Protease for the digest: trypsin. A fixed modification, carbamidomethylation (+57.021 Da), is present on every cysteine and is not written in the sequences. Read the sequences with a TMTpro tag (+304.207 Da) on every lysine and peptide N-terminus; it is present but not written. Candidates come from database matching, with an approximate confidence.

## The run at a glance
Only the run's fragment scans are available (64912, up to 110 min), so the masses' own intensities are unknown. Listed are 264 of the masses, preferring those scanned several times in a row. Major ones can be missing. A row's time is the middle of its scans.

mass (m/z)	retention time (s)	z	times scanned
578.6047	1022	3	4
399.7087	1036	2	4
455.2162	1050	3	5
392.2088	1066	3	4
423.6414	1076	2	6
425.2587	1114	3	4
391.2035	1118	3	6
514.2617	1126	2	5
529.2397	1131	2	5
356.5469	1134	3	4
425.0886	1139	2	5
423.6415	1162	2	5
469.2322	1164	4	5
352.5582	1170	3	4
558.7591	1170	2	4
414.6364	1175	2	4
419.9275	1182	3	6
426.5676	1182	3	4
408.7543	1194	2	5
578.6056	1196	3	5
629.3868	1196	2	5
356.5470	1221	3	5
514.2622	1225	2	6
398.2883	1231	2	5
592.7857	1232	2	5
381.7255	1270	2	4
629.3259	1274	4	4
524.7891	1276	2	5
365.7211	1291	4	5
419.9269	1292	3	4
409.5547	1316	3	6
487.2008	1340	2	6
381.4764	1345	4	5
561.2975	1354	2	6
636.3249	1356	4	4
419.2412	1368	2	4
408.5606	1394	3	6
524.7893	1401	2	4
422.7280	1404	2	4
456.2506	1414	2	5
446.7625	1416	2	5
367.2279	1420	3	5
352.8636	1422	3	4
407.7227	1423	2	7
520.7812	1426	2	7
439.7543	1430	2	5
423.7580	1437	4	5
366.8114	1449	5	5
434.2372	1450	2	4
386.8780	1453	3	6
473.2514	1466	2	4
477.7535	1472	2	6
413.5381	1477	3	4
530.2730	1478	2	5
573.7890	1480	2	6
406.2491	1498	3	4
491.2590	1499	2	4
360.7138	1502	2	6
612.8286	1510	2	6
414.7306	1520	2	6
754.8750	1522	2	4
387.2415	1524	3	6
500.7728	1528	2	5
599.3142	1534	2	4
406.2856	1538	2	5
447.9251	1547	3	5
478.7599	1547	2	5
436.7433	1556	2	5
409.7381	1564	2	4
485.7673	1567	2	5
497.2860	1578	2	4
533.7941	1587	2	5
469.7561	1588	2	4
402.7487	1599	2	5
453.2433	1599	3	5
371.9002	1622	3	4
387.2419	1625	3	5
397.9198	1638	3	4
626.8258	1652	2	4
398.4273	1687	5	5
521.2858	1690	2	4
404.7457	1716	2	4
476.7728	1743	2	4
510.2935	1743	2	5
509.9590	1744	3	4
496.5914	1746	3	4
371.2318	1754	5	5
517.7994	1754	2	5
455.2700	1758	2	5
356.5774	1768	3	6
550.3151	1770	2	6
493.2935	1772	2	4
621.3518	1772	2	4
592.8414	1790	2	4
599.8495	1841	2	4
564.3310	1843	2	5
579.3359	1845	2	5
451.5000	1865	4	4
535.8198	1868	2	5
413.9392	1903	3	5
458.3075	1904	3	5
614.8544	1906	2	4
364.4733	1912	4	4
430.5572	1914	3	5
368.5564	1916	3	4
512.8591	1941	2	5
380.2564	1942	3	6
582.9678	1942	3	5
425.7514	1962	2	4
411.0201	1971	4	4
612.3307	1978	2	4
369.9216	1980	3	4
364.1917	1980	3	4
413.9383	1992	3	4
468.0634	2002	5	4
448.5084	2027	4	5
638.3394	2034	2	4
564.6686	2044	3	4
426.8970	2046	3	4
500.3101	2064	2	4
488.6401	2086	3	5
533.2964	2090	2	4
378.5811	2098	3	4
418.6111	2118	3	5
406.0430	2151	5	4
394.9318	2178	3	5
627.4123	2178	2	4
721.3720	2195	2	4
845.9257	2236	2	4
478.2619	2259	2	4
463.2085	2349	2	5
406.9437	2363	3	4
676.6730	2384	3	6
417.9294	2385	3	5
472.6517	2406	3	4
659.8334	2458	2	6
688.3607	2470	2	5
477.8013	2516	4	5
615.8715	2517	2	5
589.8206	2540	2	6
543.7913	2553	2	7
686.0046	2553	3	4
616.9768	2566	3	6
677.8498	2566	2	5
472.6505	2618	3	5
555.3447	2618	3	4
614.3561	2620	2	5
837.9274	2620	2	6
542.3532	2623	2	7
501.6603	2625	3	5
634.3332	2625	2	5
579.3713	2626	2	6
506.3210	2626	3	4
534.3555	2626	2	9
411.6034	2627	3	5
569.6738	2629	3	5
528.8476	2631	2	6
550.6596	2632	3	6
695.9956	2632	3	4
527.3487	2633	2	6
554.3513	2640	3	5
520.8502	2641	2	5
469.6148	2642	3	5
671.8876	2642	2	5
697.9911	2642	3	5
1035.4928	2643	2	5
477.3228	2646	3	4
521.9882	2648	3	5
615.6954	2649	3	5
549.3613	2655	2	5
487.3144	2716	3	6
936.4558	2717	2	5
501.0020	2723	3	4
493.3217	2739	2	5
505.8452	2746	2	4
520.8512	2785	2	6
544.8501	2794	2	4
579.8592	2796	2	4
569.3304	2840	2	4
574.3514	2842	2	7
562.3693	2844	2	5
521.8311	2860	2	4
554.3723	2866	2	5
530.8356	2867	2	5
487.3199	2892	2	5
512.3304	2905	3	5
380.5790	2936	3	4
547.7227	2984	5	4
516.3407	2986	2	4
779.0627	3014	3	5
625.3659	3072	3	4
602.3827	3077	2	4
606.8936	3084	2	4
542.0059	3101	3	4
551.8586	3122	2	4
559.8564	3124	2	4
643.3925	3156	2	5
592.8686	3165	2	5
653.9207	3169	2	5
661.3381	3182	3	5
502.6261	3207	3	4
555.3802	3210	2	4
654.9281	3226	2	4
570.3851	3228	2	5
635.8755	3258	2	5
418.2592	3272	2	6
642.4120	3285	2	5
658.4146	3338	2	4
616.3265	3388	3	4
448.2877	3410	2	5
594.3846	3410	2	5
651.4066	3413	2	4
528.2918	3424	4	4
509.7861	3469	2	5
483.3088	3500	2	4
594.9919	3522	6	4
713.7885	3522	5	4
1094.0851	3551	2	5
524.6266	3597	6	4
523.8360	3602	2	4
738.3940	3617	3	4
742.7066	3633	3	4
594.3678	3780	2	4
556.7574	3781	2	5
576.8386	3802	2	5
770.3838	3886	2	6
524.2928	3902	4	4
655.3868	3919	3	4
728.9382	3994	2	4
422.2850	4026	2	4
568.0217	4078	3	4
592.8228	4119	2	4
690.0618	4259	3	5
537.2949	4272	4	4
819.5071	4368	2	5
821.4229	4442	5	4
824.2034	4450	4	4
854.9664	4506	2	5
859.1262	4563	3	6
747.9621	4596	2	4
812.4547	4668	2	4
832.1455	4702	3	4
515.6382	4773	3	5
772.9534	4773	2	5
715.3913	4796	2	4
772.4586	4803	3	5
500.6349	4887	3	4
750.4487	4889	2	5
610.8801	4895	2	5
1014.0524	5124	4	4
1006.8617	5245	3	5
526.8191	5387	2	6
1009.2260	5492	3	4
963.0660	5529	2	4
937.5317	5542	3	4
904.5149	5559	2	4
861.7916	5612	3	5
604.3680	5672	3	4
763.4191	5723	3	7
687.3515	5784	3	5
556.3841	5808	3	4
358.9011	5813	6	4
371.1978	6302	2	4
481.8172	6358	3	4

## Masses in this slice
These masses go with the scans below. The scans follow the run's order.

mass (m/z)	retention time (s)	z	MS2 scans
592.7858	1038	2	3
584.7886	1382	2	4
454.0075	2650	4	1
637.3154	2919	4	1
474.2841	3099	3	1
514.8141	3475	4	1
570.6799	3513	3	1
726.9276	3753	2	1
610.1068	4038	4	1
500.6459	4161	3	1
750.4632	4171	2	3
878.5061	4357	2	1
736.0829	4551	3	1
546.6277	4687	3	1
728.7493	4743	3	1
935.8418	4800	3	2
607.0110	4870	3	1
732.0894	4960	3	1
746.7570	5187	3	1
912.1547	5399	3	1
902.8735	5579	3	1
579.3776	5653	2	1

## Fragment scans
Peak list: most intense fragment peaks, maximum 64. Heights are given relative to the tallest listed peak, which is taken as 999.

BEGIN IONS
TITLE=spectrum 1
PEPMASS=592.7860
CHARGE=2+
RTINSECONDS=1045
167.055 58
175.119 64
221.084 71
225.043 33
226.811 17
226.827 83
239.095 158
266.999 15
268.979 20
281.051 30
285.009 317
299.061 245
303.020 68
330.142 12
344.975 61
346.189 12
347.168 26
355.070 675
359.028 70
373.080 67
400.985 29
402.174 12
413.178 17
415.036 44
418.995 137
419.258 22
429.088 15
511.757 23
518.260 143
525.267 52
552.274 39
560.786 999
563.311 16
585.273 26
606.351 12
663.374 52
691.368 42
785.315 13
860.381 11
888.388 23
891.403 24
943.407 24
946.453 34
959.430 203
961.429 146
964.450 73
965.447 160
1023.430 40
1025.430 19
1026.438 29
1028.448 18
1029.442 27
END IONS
Marked peaks: 175.119 is y1 +R, 347.168 is y3 +GD, 419.258 is b1 +N, 563.311 is b3 +SG, 691.368 is b4 +Q, 330.142 is y3-NH3, 239.095 is y4-NH3++, 946.453 is b7-CH4SO, 663.374 is a4, 560.786 is parent-CH4SO++
Putative IDs:
  NSGQM(ox)GDR [very likely]

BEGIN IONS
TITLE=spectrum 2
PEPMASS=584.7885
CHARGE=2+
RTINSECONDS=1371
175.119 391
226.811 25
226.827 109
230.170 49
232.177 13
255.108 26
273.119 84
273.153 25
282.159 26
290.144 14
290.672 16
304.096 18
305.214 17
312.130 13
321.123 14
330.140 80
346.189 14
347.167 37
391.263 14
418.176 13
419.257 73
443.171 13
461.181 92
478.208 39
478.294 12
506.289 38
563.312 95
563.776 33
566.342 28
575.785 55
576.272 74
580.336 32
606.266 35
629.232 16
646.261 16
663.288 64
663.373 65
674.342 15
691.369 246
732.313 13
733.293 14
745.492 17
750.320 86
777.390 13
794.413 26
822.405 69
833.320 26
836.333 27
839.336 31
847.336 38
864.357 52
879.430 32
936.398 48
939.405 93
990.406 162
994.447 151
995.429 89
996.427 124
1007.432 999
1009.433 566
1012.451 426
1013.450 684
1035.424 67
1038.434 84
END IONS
Relative to scan 1, the neutral mass is about 15.99 Da lighter. Shared peaks include that scan's b1, b3, b4, y1 and y3.
Marked peaks: 175.119 is y1 +R, 290.144 is y2 +D, 347.167 is y3 +G, 478.208 is y4 +M, 606.266 is y5 +Q, 663.288 is y6 +G, 750.320 is y7 +S, 419.257 is b1 +N, 506.289 is b2 +S, 563.312 is b3 +G, 691.369 is b4 +Q, 822.405 is b5 +M, 879.430 is b6 +G, 273.119 is y2-NH3, 330.140 is y3-NH3, 461.181 is y4-NH3, 646.261 is y6-NH3, 732.313 is y7-H2O, 733.293 is y7-NH3, 674.342 is b4-NH3, 391.263 is a1, 478.294 is a2, 663.373 is a4, 794.413 is a5, 575.785 is parent-H2O++, 576.272 is parent-NH3++, 304.096 is int(MGD), 305.214 is tag ion
Putative IDs:
  NSGQMGDR [near certain]

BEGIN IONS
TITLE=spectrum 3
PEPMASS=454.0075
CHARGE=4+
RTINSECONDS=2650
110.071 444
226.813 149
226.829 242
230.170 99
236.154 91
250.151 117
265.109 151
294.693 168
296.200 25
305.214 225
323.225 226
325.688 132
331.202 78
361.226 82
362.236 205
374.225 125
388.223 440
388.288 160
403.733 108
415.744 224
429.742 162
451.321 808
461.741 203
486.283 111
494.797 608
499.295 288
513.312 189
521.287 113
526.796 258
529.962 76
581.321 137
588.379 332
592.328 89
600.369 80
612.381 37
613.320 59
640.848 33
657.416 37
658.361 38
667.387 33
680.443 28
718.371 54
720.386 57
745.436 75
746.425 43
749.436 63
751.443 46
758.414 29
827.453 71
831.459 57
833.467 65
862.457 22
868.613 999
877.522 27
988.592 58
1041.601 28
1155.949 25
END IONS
Marked peaks: none
Putative IDs: no peptide assigned

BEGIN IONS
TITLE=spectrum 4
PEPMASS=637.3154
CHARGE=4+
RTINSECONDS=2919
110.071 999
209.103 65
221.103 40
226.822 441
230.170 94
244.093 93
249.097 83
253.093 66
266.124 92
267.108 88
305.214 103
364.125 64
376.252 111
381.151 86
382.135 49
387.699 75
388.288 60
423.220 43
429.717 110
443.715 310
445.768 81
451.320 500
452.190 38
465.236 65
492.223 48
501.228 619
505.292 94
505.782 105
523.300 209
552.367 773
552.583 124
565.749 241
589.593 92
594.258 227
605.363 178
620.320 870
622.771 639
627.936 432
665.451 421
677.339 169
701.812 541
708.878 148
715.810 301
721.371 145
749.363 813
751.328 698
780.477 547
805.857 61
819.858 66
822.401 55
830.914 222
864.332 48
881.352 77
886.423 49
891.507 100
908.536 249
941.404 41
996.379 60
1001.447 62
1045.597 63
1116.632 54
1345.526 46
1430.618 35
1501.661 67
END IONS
Marked peaks: 451.320 is y1 +K, 552.367 is y2 +T, 665.451 is y3 +L, 780.477 is y4 +D, 908.536 is y5 +Q, 1045.597 is y6 +H, 523.300 is y6++, 1116.632 is y7 +A, 708.878 is y10++ +GGW, 830.914 is y12++ +DE, 376.252 is b1 +A, 505.292 is b2 +E, 620.320 is b3 +D, 749.363 is b4 +E, 886.423 is b5 +H, 443.715 is b5++, 1001.447 is b6 +D, 501.228 is b6++, 565.749 is b7++ +E, 594.258 is b8++ +G, 622.771 is b9++ +G, 1430.618 is b10 +W, 715.810 is b10++, 1501.661 is b11 +A, 751.328 is b11++, 819.858 is b12++ +H, 589.593 is b13+++ +Q, 941.404 is b14++ +D, 627.936 is b14+++, 891.507 is y5-NH3, 445.768 is y5-H2O++, 822.401 is y12-NH3++, 492.223 is b6-H2O++, 721.371 is a4, 209.103 is int(AH), 244.093 is int(QD), 249.097 is int(EH-H2O), 253.093 is int(HD), 266.124 is int(HQ), 267.108 is int(EH), 364.125 is int(DEH-H2O), 381.151 is int(HQD), 382.135 is int(DEH), 452.190 is int(AHQD), 110.071 is Imm-H, 305.214 is tag ion
Putative IDs:
  AEDEHDEGGWAHQDLTK [near certain]

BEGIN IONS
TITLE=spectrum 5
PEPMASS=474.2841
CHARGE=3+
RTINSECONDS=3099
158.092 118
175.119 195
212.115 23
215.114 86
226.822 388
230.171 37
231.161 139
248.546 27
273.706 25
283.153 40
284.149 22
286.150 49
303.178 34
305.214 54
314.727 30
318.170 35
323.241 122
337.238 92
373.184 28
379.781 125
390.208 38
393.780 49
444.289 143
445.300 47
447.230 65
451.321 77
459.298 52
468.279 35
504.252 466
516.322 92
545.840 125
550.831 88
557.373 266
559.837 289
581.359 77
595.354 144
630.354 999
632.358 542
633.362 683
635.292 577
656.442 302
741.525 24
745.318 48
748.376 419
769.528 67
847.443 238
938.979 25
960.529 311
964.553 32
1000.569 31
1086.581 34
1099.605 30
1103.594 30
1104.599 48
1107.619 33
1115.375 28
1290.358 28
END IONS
Marked peaks: 175.119 is y1 +R, 303.178 is y3 +AG, 390.208 is y4 +S, 447.230 is y5 +G, 504.252 is y6 +G, 635.292 is y7 +M, 748.376 is y8 +I, 847.443 is y9 +V, 283.153 is y9+++, 960.529 is y10 +L, 231.161 is b1++ +R, 337.238 is b3++ +LV, 393.780 is b4++ +I, 459.298 is b5++ +M, 516.322 is b7++ +GG, 559.837 is b8++ +S, 595.354 is b9++ +A, 158.092 is y1-NH3, 215.114 is y2-NH3, 286.150 is y3-NH3, 373.184 is y4-NH3, 557.373 is b2-NH3, 656.442 is b3-NH3, 769.528 is b4-NH3, 550.831 is b8-H2O++, 468.279 is parent-H2O+++, 305.214 is tag ion
Putative IDs:
  RLVIMGGSAGR [near certain]

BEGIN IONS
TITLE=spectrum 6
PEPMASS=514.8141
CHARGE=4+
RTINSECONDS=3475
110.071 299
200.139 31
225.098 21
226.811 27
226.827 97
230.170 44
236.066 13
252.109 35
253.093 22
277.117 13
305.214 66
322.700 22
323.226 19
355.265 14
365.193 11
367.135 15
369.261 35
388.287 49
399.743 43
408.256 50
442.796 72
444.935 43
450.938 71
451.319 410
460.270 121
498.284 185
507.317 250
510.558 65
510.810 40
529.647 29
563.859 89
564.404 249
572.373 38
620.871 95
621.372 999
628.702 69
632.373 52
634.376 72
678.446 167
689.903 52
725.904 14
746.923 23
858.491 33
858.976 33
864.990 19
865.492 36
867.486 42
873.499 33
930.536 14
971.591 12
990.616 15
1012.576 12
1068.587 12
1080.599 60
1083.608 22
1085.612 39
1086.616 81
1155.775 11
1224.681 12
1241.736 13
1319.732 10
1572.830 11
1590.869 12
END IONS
Marked peaks: 451.319 is y1 +K, 564.404 is y2 +L, 678.446 is y3 +N, 408.256 is y4++ +H, 930.536 is y5 +D, 1319.732 is y8 +FEI, 369.261 is b1++ +K, 442.796 is b2++ +F, 507.317 is b3++ +E, 563.859 is b4++ +I, 1241.736 is b5 +D, 621.372 is b5++, 689.903 is b6++ +H, 460.270 is b6+++, 746.923 is b7++ +N, 498.284 is b7+++, 399.743 is y4-NH3++, 510.558 is parent-NH3++++, 225.098 is int(DH-CO), 252.109 is int(HN), 253.093 is int(DH), 277.117 is int(FE), 365.193 is int(HNL), 367.135 is int(DHN), 110.071 is Imm-H, 305.214 is tag ion, 510.810 is parent-NH3++++ isotope
Putative IDs:
  KFEIDHNLK [near certain]

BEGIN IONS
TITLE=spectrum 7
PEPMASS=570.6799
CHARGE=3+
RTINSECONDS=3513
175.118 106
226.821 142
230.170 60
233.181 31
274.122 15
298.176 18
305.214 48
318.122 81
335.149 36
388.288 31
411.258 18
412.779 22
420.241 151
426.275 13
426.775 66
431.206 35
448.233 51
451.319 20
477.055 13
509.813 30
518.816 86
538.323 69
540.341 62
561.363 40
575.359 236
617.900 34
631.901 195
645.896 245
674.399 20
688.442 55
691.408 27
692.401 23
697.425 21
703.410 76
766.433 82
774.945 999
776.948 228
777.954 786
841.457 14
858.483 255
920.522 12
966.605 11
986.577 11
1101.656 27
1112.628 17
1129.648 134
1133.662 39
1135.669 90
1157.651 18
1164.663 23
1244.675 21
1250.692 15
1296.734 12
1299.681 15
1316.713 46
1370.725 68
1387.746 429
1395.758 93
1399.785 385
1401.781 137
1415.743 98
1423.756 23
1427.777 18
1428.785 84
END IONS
Marked peaks: 175.118 is y1 +R, 335.149 is y2 +C, 448.233 is y3 +I, 674.399 is y5 +LI, 858.483 is y7 +PS, 645.896 is y8++ +K, 420.241 is b1 +D, 426.775 is b2++ +K, 518.816 is b4++ +PS, 575.359 is b5++ +L, 631.901 is b6++ +I, 688.442 is b7++ +I, 318.122 is y2-NH3, 431.206 is y3-NH3, 841.457 is y7-NH3, 509.813 is b4-H2O++, 298.176 is int(PSL), 411.258 is int(PSLI), 305.214 is tag ion
Putative IDs:
  DKPSLIICR [near certain]

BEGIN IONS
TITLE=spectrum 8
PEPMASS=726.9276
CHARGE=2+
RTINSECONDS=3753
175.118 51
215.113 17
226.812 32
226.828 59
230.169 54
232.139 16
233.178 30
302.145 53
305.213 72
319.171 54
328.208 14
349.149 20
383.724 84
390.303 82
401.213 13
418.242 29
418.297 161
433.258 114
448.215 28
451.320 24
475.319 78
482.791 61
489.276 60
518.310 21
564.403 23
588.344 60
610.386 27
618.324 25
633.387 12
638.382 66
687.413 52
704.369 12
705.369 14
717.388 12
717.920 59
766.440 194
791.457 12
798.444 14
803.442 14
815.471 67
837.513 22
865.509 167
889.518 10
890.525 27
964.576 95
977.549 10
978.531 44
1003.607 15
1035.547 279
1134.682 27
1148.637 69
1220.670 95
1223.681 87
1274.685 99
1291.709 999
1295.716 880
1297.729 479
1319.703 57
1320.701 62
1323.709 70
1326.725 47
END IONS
Marked peaks: 175.118 is y1 +R, 232.139 is y2 +G, 319.171 is y3 +S, 418.242 is y4 +V, 489.276 is y5 +A, 588.344 is y6 +V, 687.413 is y7 +V, 815.471 is y8 +Q, 978.531 is y9 +Y, 1035.547 is y10 +G, 418.297 is b1 +L, 475.319 is b2 +G, 638.382 is b3 +Y, 766.440 is b4 +Q, 865.509 is b5 +V, 964.576 is b6 +V, 1134.682 is b8 +AV, 215.113 is y2-NH3, 302.145 is y3-NH3, 401.213 is y4-NH3, 798.444 is y8-NH3, 390.303 is a1, 610.386 is a3, 837.513 is a5, 717.920 is parent-H2O++, 349.149 is int(GYQ), 448.215 is int(GYQV), 305.213 is tag ion
Putative IDs:
  LGYQVVAVSGR [near certain]
Probable second peptide in the scan: GGTLTGVIK/2 at m/z 727.46, with 451.320 is y1, 564.403 is y2, 633.387 is b4, 791.457 is b6, 890.525 is b7, 1003.607 is b8

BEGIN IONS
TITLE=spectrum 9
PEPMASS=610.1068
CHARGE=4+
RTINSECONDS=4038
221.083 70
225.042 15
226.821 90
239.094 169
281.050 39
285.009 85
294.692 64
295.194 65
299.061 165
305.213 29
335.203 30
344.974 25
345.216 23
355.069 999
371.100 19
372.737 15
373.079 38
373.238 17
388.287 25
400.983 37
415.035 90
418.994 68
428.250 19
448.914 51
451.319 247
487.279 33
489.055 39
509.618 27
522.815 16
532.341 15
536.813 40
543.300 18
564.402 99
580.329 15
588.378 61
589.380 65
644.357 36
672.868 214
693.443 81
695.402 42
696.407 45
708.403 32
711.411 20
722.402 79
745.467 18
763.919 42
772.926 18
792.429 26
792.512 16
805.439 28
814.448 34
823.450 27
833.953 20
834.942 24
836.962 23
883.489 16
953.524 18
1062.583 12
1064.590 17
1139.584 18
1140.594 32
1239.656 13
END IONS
Marked peaks: 451.319 is y1 +K, 564.402 is y2 +I, 693.443 is y3 +E, 792.512 is y4 +V, 345.216 is b3++ +RLD, 487.279 is b5++ +HF, 536.813 is b6++ +V, 580.329 is b7++ +S, 644.357 is b8++ +Q, 672.868 is b9++ +G, 448.914 is b9+++, 722.402 is b10++ +V, 772.926 is b11++ +T, 823.450 is b12++ +T, 763.919 is b11-H2O++, 814.448 is b12-H2O++, 305.213 is tag ion
Putative IDs:
  RLDHFVSQGVTTVEIK [near certain]

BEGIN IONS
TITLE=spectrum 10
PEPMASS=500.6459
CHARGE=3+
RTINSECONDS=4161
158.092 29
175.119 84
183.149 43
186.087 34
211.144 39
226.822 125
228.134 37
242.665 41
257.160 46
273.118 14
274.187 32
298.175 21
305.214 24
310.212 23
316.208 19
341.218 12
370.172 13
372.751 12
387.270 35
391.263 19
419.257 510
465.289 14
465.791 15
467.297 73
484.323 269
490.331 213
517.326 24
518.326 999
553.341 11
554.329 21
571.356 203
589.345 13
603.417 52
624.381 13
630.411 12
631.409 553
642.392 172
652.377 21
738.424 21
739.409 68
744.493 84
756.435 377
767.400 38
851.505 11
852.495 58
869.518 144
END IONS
Marked peaks: 175.119 is y1 +R, 274.187 is y2 +V, 387.270 is y3 +I, 484.323 is y4 +P, 242.665 is y4++, 571.356 is y5 +S, 642.392 is y6 +A, 756.435 is y7 +N, 869.518 is y8 +I, 419.257 is b1 +N, 518.326 is b2 +V, 631.409 is b3 +L, 744.493 is b4 +I, 158.092 is y1-NH3, 257.160 is y2-NH3, 467.297 is y4-NH3, 553.341 is y5-H2O, 554.329 is y5-NH3, 624.381 is y6-H2O, 738.424 is y7-H2O, 739.409 is y7-NH3, 851.505 is y8-H2O, 852.495 is y8-NH3, 391.263 is a1, 490.331 is a2, 603.417 is a3, 183.149 is int(PI-CO), 186.087 is int(NA), 211.144 is int(PI), 228.134 is int(IN), 273.118 is int(NAS), 298.175 is int(SPI), 310.212 is int(PIV), 341.218 is int(LIN), 370.172 is int(NASP), 305.214 is tag ion
Putative IDs:
  NVLINASPIVR [near certain]

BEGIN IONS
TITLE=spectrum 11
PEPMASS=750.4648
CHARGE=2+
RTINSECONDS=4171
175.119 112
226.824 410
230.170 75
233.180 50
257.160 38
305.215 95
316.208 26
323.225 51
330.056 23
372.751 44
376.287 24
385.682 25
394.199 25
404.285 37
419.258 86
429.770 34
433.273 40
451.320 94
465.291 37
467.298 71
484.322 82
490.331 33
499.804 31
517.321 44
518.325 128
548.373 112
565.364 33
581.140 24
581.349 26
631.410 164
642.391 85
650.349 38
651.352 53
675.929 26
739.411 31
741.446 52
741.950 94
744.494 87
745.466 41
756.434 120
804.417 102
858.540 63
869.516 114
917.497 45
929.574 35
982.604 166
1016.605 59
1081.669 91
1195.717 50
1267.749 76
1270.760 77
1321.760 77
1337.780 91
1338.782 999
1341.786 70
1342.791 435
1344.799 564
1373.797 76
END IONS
The same neutral mass as scan 10, in a different charge state and at about the same time. Recurring here: that scan's b2, b3, b4, y1, y4, y6, y7 and y8.
Marked peaks: 175.119 is y1 +R, 484.322 is y4 +PIV, 642.391 is y6 +AS, 756.434 is y7 +N, 869.516 is y8 +I, 982.604 is y9 +L, 1081.669 is y10 +V, 419.258 is b1 +N, 518.325 is b2 +V, 631.410 is b3 +L, 744.494 is b4 +I, 858.540 is b5 +N, 929.574 is b6 +A, 1016.605 is b7 +S, 257.160 is y2-NH3, 467.298 is y4-NH3, 739.411 is y7-NH3, 490.331 is a2, 741.950 is parent-NH3++, 305.215 is tag ion
Putative IDs:
  NVLINASPIVR [near certain]

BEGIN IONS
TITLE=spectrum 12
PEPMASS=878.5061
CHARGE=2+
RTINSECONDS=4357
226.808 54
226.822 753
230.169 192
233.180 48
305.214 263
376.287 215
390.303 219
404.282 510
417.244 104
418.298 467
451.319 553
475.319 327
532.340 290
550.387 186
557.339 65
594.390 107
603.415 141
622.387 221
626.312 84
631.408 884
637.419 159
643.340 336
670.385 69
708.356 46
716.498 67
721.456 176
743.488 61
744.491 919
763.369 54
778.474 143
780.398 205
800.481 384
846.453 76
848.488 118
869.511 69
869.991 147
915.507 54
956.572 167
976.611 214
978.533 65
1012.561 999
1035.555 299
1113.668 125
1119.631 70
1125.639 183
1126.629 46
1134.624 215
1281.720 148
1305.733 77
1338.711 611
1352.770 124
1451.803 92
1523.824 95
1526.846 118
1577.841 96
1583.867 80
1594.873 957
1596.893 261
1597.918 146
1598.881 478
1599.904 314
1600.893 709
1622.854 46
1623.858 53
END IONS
Marked peaks: 417.244 is y3 +LER, 643.340 is y5 +PE, 780.398 is y6 +H, 978.533 is y8 +VV, 1035.555 is y9 +G, 1134.624 is y10 +V, 1338.711 is y12 +GF, 418.298 is b1 +I, 475.319 is b2 +G, 622.387 is b3 +F, 721.456 is b4 +V, 778.474 is b5 +G, 976.611 is b7 +VV, 1113.668 is b8 +H, 557.339 is b8++, 670.385 is b10++ +PE, 626.312 is y5-NH3, 763.369 is y6-NH3, 390.303 is a1, 594.390 is a3, 869.991 is parent-NH3++, 305.214 is tag ion
Putative IDs:
  IGFVGVVHPELER [near certain]
Probable second peptide in the scan: VAGVIPDYSVK/2 at m/z 878.53, with 451.319 is y1, 532.340 is b3, 550.387 is y2, 631.408 is b4, 637.419 is y3, 744.491 is b5, 800.481 is y4, 915.507 is y5, 956.572 is b7, 1012.561 is y6, 1119.631 is b8, 1125.639 is y7, 1305.733 is b10, 1352.770 is y10

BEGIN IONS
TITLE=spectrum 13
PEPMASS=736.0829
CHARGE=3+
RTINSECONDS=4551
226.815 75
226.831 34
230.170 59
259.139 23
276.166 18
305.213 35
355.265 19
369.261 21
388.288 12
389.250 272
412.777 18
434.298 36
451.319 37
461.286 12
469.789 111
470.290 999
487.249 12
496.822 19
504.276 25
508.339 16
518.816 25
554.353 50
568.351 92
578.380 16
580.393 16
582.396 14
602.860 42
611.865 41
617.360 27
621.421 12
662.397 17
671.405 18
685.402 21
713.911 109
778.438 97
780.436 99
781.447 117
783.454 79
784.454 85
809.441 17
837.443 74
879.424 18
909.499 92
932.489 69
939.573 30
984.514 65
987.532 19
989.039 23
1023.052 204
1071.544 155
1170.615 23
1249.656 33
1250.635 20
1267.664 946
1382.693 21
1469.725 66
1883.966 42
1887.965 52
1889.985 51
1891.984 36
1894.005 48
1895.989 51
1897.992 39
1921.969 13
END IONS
Marked peaks: 276.166 is y2 +TR, 389.250 is y3 +L, 504.276 is y4 +D, 617.360 is y5 +L, 837.443 is y7 +GY, 984.514 is y8 +F, 1071.544 is y9 +S, 1170.615 is y10 +V, 1267.664 is y11 +P, 1382.693 is y12 +D, 1469.725 is y13 +S, 369.261 is b1++ +K, 412.777 is b2++ +S, 939.573 is b3 +D, 470.290 is b3++, 518.816 is b4++ +P, 568.351 is b5++ +V, 611.865 is b6++ +S, 685.402 is b7++ +F, 713.911 is b8++ +G, 909.499 is b11++ +YLD, 259.139 is y2-NH3, 487.249 is y4-NH3, 1249.656 is y11-H2O, 1250.635 is y11-NH3, 461.286 is b3-H2O++, 602.860 is b6-H2O++, 305.213 is tag ion
Putative IDs:
  KSDPVSFGYLDLTR [near certain]

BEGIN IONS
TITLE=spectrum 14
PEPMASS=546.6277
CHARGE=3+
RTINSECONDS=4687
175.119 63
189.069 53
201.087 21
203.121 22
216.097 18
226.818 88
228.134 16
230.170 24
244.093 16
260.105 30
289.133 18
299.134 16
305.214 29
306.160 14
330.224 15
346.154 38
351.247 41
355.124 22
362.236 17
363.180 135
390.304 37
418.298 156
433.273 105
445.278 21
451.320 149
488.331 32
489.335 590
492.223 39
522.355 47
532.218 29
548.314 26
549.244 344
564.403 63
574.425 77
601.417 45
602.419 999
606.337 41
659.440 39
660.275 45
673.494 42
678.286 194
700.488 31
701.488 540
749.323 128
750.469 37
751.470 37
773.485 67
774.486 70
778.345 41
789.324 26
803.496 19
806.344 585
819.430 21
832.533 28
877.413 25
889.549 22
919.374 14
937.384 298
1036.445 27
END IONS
Marked peaks: 175.119 is y1 +R, 306.160 is y2 +M, 363.180 is y3 +G, 492.223 is y4 +E, 549.244 is y5 +G, 678.286 is y6 +E, 749.323 is y7 +A, 806.344 is y8 +G, 937.384 is y9 +M, 1036.445 is y10 +V, 418.298 is b1 +L, 489.335 is b2 +A, 602.419 is b3 +L, 701.488 is b4 +V, 832.533 is b5 +M, 889.549 is b6 +G, 289.133 is y2-NH3, 346.154 is y3-NH3, 532.218 is y5-NH3, 660.275 is y6-H2O, 789.324 is y8-NH3, 919.374 is y9-H2O, 390.304 is a1, 574.425 is a3, 673.494 is a4, 189.069 is int(MG), 201.087 is int(AE), 244.093 is int(GEG), 260.105 is int(MGA), 305.214 is tag ion
Putative IDs:
  LALVMGAEGEGMR [near certain]

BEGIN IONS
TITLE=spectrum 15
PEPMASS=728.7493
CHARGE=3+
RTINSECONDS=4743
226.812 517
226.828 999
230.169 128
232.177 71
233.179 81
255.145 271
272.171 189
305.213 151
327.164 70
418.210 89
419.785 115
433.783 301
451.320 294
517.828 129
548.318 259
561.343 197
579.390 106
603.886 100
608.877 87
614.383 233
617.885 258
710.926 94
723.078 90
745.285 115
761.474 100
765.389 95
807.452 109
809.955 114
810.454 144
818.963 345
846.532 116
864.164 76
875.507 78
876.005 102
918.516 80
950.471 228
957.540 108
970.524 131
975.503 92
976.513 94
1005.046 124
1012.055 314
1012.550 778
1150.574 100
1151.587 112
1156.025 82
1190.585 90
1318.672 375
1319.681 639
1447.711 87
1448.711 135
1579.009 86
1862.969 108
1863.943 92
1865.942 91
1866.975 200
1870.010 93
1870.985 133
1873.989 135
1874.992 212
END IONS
Marked peaks: 272.171 is y2 +PR, 548.318 is y4 +LY, 950.471 is y7 +WSE, 1150.574 is y9 +SL, 1318.672 is y11 +PA, 1447.711 is y12 +E, 433.783 is b2++ +KE, 517.828 is b4++ +PA, 561.343 is b5++ +S, 617.885 is b6++ +L, 710.926 is b7++ +W, 818.963 is b9++ +SE, 875.507 is b10++ +L, 255.145 is y2-NH3, 418.210 is y3-NH3, 608.877 is b6-H2O++, 809.955 is b9-H2O++, 810.454 is b9-NH3++, 723.078 is parent-NH3+++, 305.213 is tag ion, 876.005 is b10++ isotope, 1151.587 is y9 isotope, 1448.711 is y12 isotope
Putative IDs:
  KEPASLWSELYPR [near certain]

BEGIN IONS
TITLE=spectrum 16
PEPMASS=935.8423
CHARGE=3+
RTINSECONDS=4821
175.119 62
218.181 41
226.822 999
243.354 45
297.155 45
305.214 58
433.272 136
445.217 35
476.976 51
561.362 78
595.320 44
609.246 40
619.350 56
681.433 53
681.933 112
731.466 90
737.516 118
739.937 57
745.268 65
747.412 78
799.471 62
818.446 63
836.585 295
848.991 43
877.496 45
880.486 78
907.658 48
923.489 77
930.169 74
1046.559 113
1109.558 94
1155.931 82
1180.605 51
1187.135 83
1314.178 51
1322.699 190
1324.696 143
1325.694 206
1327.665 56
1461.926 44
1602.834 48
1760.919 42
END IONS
Marked peaks: 175.119 is y1 +R, 595.320 is y5, 923.489 is y8 +NTI, 1109.558 is y10 +GE, 1180.605 is y11 +A, 1327.665 is y12 +F, 880.486 is y13++ +K, 1187.135 is y18++, 433.272 is b1 +Q, 619.350 is b2 +W, 747.412 is b3 +Q, 818.446 is b4 +A, 1046.559 is b6 +ID, 739.937 is b7++ +K, 848.991 is b9++ +FA, 877.496 is b10++ +G, 930.169 is parent-NH3+++, 305.214 is tag ion
Putative IDs:
  QWQAIDKFAGENTIYGSIR [near certain]

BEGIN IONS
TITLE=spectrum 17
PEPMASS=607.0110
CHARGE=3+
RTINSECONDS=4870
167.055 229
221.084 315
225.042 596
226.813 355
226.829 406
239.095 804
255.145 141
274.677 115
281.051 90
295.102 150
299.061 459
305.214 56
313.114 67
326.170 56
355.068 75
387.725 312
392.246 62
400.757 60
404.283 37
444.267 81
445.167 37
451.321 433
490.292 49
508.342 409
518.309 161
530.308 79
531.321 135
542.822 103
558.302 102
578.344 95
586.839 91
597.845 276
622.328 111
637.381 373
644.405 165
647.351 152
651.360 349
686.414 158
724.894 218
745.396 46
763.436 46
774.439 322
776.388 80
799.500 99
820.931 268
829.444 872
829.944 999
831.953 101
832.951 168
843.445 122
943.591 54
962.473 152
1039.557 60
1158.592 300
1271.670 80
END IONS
Marked peaks: 518.309 is y4, 647.351 is y5 +E, 776.388 is y6 +E, 962.473 is y7 +W, 1158.592 is y9 +PV, 1271.670 is y10 +I, 392.246 is b1 +S, 274.677 is b2++ +R, 586.839 is b7++, 651.360 is b8++ +E, 724.894 is b9++ +F, 255.145 is y2-NH3, 531.321 is b2-NH3, 644.405 is b3-NH3, 305.214 is tag ion
Putative IDs:
  SRIPVWEEFVPR [near certain]

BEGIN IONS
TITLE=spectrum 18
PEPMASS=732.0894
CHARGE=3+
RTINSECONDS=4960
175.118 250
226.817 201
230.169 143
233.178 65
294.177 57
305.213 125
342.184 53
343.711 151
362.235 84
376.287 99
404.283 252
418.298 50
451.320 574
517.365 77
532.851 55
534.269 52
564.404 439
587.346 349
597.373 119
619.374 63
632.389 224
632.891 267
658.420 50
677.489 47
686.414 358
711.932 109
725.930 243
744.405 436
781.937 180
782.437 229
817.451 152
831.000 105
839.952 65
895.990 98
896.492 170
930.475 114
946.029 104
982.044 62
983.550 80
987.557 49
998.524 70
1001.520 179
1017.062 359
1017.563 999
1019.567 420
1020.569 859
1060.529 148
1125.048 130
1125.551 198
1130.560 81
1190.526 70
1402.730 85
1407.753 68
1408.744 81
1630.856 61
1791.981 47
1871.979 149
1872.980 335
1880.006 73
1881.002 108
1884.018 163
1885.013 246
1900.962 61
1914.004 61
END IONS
Marked peaks: 175.118 is y1 +R, 534.269 is y4 +MVE, 744.405 is y6 +PL, 1001.520 is y8 +AW, 1130.560 is y9 +E, 781.937 is y10++ +K, 895.990 is y12++ +LD, 404.283 is b1 +V, 517.365 is b2 +L, 632.389 is b3 +D, 532.851 is b4++ +K, 597.373 is b5++ +E, 632.891 is b6++ +A, 725.930 is b7++ +W, 831.000 is b9++ +PL, 376.287 is a1, 342.184 is int(PLM), 305.213 is tag ion, 782.437 is y10++ isotope, 896.492 is y12++ isotope
Putative IDs:
  VLDKEAWPLMVER [near certain]
Probable second peptide in the scan: GPQVMLGYWQRPDATDEIIK/4 at m/z 732.15, with 451.320 is y1, 564.404 is y2, 587.346 is b3, 677.489 is y3, 686.414 is b4, 817.451 is b5, 987.557 is b7

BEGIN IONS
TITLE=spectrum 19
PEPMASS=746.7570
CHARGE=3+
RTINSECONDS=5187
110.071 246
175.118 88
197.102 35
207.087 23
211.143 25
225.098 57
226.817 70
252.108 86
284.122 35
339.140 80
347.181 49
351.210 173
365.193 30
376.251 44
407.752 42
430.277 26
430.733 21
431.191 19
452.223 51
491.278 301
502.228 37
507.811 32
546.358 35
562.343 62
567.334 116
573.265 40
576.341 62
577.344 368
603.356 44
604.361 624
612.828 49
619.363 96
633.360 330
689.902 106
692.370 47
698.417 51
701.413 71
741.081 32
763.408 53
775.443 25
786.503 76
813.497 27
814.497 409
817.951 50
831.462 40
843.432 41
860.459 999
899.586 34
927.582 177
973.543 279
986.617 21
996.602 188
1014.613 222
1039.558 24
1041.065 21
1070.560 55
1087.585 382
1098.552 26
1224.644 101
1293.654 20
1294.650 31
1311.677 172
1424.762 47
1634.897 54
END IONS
Marked peaks: 175.118 is y1 +R, 430.277 is y4 +AAL, 577.344 is y5 +F, 692.370 is y6 +D, 763.408 is y7 +A, 860.459 is y8 +P, 430.733 is y8++, 973.543 is y9 +L, 1087.585 is y10 +N, 1224.644 is y11 +H, 612.828 is y11++, 1311.677 is y12 +S, 1424.762 is y13 +L, 1634.897 is y15 +PL, 817.951 is y15++, 376.251 is b1 +A, 491.278 is b2 +D, 604.361 is b3 +L, 701.413 is b4 +P, 814.497 is b5 +L, 927.582 is b6 +L, 1014.613 is b7 +S, 576.341 is b8++ +H, 633.360 is b9++ +N, 689.902 is b10++ +L, 831.462 is b13++ +PAD, 843.432 is y8-NH3, 1070.560 is y10-NH3, 1293.654 is y12-H2O, 1294.650 is y12-NH3, 996.602 is b7-H2O, 567.334 is b8-H2O++, 786.503 is a5, 899.586 is a6, 986.617 is a7, 741.081 is parent-NH3+++, 197.102 is int(SH-CO), 207.087 is int(SH-H2O), 211.143 is int(LP), 225.098 is int(SH), 252.108 is int(HN), 284.122 is int(PAD), 339.140 is int(SHN), 365.193 is int(HNL), 431.191 is int(PADF), 452.223 is int(LSHN), 502.228 is int(PADFA), 573.265 is int(PADFAA), 110.071 is Imm-H
Putative IDs:
  ADLPLLSHNLPADFAALR [near certain]

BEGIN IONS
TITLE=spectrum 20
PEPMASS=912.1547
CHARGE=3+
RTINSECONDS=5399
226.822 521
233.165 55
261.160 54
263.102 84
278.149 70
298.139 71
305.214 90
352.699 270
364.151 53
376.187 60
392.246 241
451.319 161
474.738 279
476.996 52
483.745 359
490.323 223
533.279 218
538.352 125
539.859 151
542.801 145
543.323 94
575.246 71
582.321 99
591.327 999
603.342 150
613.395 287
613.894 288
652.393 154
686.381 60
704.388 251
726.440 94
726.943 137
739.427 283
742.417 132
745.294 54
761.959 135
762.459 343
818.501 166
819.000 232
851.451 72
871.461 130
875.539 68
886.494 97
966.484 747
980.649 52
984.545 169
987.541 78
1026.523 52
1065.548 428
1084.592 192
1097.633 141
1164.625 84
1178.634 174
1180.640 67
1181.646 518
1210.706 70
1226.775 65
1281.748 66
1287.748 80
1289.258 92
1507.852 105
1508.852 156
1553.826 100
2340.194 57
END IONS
Marked peaks: 451.319 is y1 +K, 538.352 is y2 +S, 652.393 is y3 +N, 739.427 is y4 +S, 886.494 is y5 +F, 987.541 is y6 +T, 1084.592 is y7 +P, 542.801 is y7++, 1181.646 is y8 +P, 591.327 is y8++, 392.246 is b1 +S, 603.342 is b3 +PN, 704.388 is b4 +T, 851.451 is b5 +F, 966.484 is b6 +D, 1065.548 is b7 +V, 1178.634 is b8 +I, 1553.826 is b11 +FLD, 1164.625 is y8-NH3, 582.321 is y8-H2O++, 686.381 is b4-H2O, 233.165 is int(IF-CO), 261.160 is int(IF), 263.102 is int(FD), 364.151 is int(TFD), 376.187 is int(FLD), 575.246 is int(PNTFD), 305.214 is tag ion
Putative IDs:
  SPNTFDVIFLDPPTFSNSK [near certain]
Probable second peptide in the scan: KLEVFPEALLIEAQPLTGR/3 at m/z 911.54, with 543.323 is y5, 742.417 is y7, 871.461 is y8, 984.545 is y9, 1097.633 is y10, 1210.706 is y11, 1281.748 is y12, 1507.852 is y14

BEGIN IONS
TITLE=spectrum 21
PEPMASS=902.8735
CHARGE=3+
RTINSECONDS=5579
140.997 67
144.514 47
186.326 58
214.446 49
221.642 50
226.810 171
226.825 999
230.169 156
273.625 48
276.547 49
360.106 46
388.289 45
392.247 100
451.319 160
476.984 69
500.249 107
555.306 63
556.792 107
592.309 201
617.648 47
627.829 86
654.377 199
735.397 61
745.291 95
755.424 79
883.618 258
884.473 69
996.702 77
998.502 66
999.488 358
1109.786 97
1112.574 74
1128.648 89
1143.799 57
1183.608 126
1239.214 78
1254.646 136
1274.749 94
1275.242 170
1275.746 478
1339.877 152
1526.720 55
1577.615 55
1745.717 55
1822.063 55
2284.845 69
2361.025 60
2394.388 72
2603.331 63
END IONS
Marked peaks: 451.319 is y1 +K, 883.618 is y2 +K, 996.702 is y3 +I, 1109.786 is y4 +L, 1339.877 is y6 +TE, 392.247 is b1 +S, 555.306 is b2 +Y, 654.377 is b3 +V, 755.424 is b4 +T, 884.473 is b5 +E, 999.488 is b6 +D, 1112.574 is b7 +I, 1183.608 is b8 +A, 1254.646 is b9 +A, 1128.648 is b15++
Putative IDs:
  SYVTEDIAALTELIKK [near certain]

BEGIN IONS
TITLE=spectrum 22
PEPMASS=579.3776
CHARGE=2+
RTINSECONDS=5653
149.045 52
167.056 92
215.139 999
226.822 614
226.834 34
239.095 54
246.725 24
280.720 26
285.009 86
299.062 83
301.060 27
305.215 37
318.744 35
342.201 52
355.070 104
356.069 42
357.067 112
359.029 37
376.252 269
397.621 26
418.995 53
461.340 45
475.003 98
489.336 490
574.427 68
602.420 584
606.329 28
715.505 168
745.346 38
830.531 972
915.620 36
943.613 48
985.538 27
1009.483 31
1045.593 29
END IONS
Marked peaks: 215.139 is y2 +PV, 376.252 is b1 +A, 489.336 is b2 +L, 602.420 is b3 +L, 715.505 is b4 +I, 830.531 is b5 +D, 943.613 is b6 +L, 461.340 is a2, 574.427 is a3, 915.620 is a6, 342.201 is int(LID), 305.215 is tag ion
Putative IDs:
  ALLIDLPV [near certain]

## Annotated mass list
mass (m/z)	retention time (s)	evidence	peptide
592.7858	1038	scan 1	NSGQM(ox)GDR
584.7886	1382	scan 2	NSGQMGDR
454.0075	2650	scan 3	not assigned
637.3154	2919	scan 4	AEDEHDEGGWAHQDLTK
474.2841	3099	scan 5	RLVIMGGSAGR
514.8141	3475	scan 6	KFEIDHNLK
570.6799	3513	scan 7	DKPSLIICR
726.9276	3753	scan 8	LGYQVVAVSGR
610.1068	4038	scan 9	RLDHFVSQGVTTVEIK
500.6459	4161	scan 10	NVLINASPIVR
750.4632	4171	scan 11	NVLINASPIVR
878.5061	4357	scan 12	IGFVGVVHPELER
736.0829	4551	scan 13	KSDPVSFGYLDLTR
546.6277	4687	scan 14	LALVMGAEGEGMR
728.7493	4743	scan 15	KEPASLWSELYPR
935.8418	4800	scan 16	QWQAIDKFAGENTIYGSIR
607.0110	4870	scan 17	SRIPVWEEFVPR
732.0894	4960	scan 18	VLDKEAWPLMVER
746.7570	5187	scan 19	ADLPLLSHNLPADFAALR
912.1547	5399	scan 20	SPNTFDVIFLDPPTFSNSK
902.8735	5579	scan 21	SYVTEDIAALTELIKK
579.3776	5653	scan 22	ALLIDLPV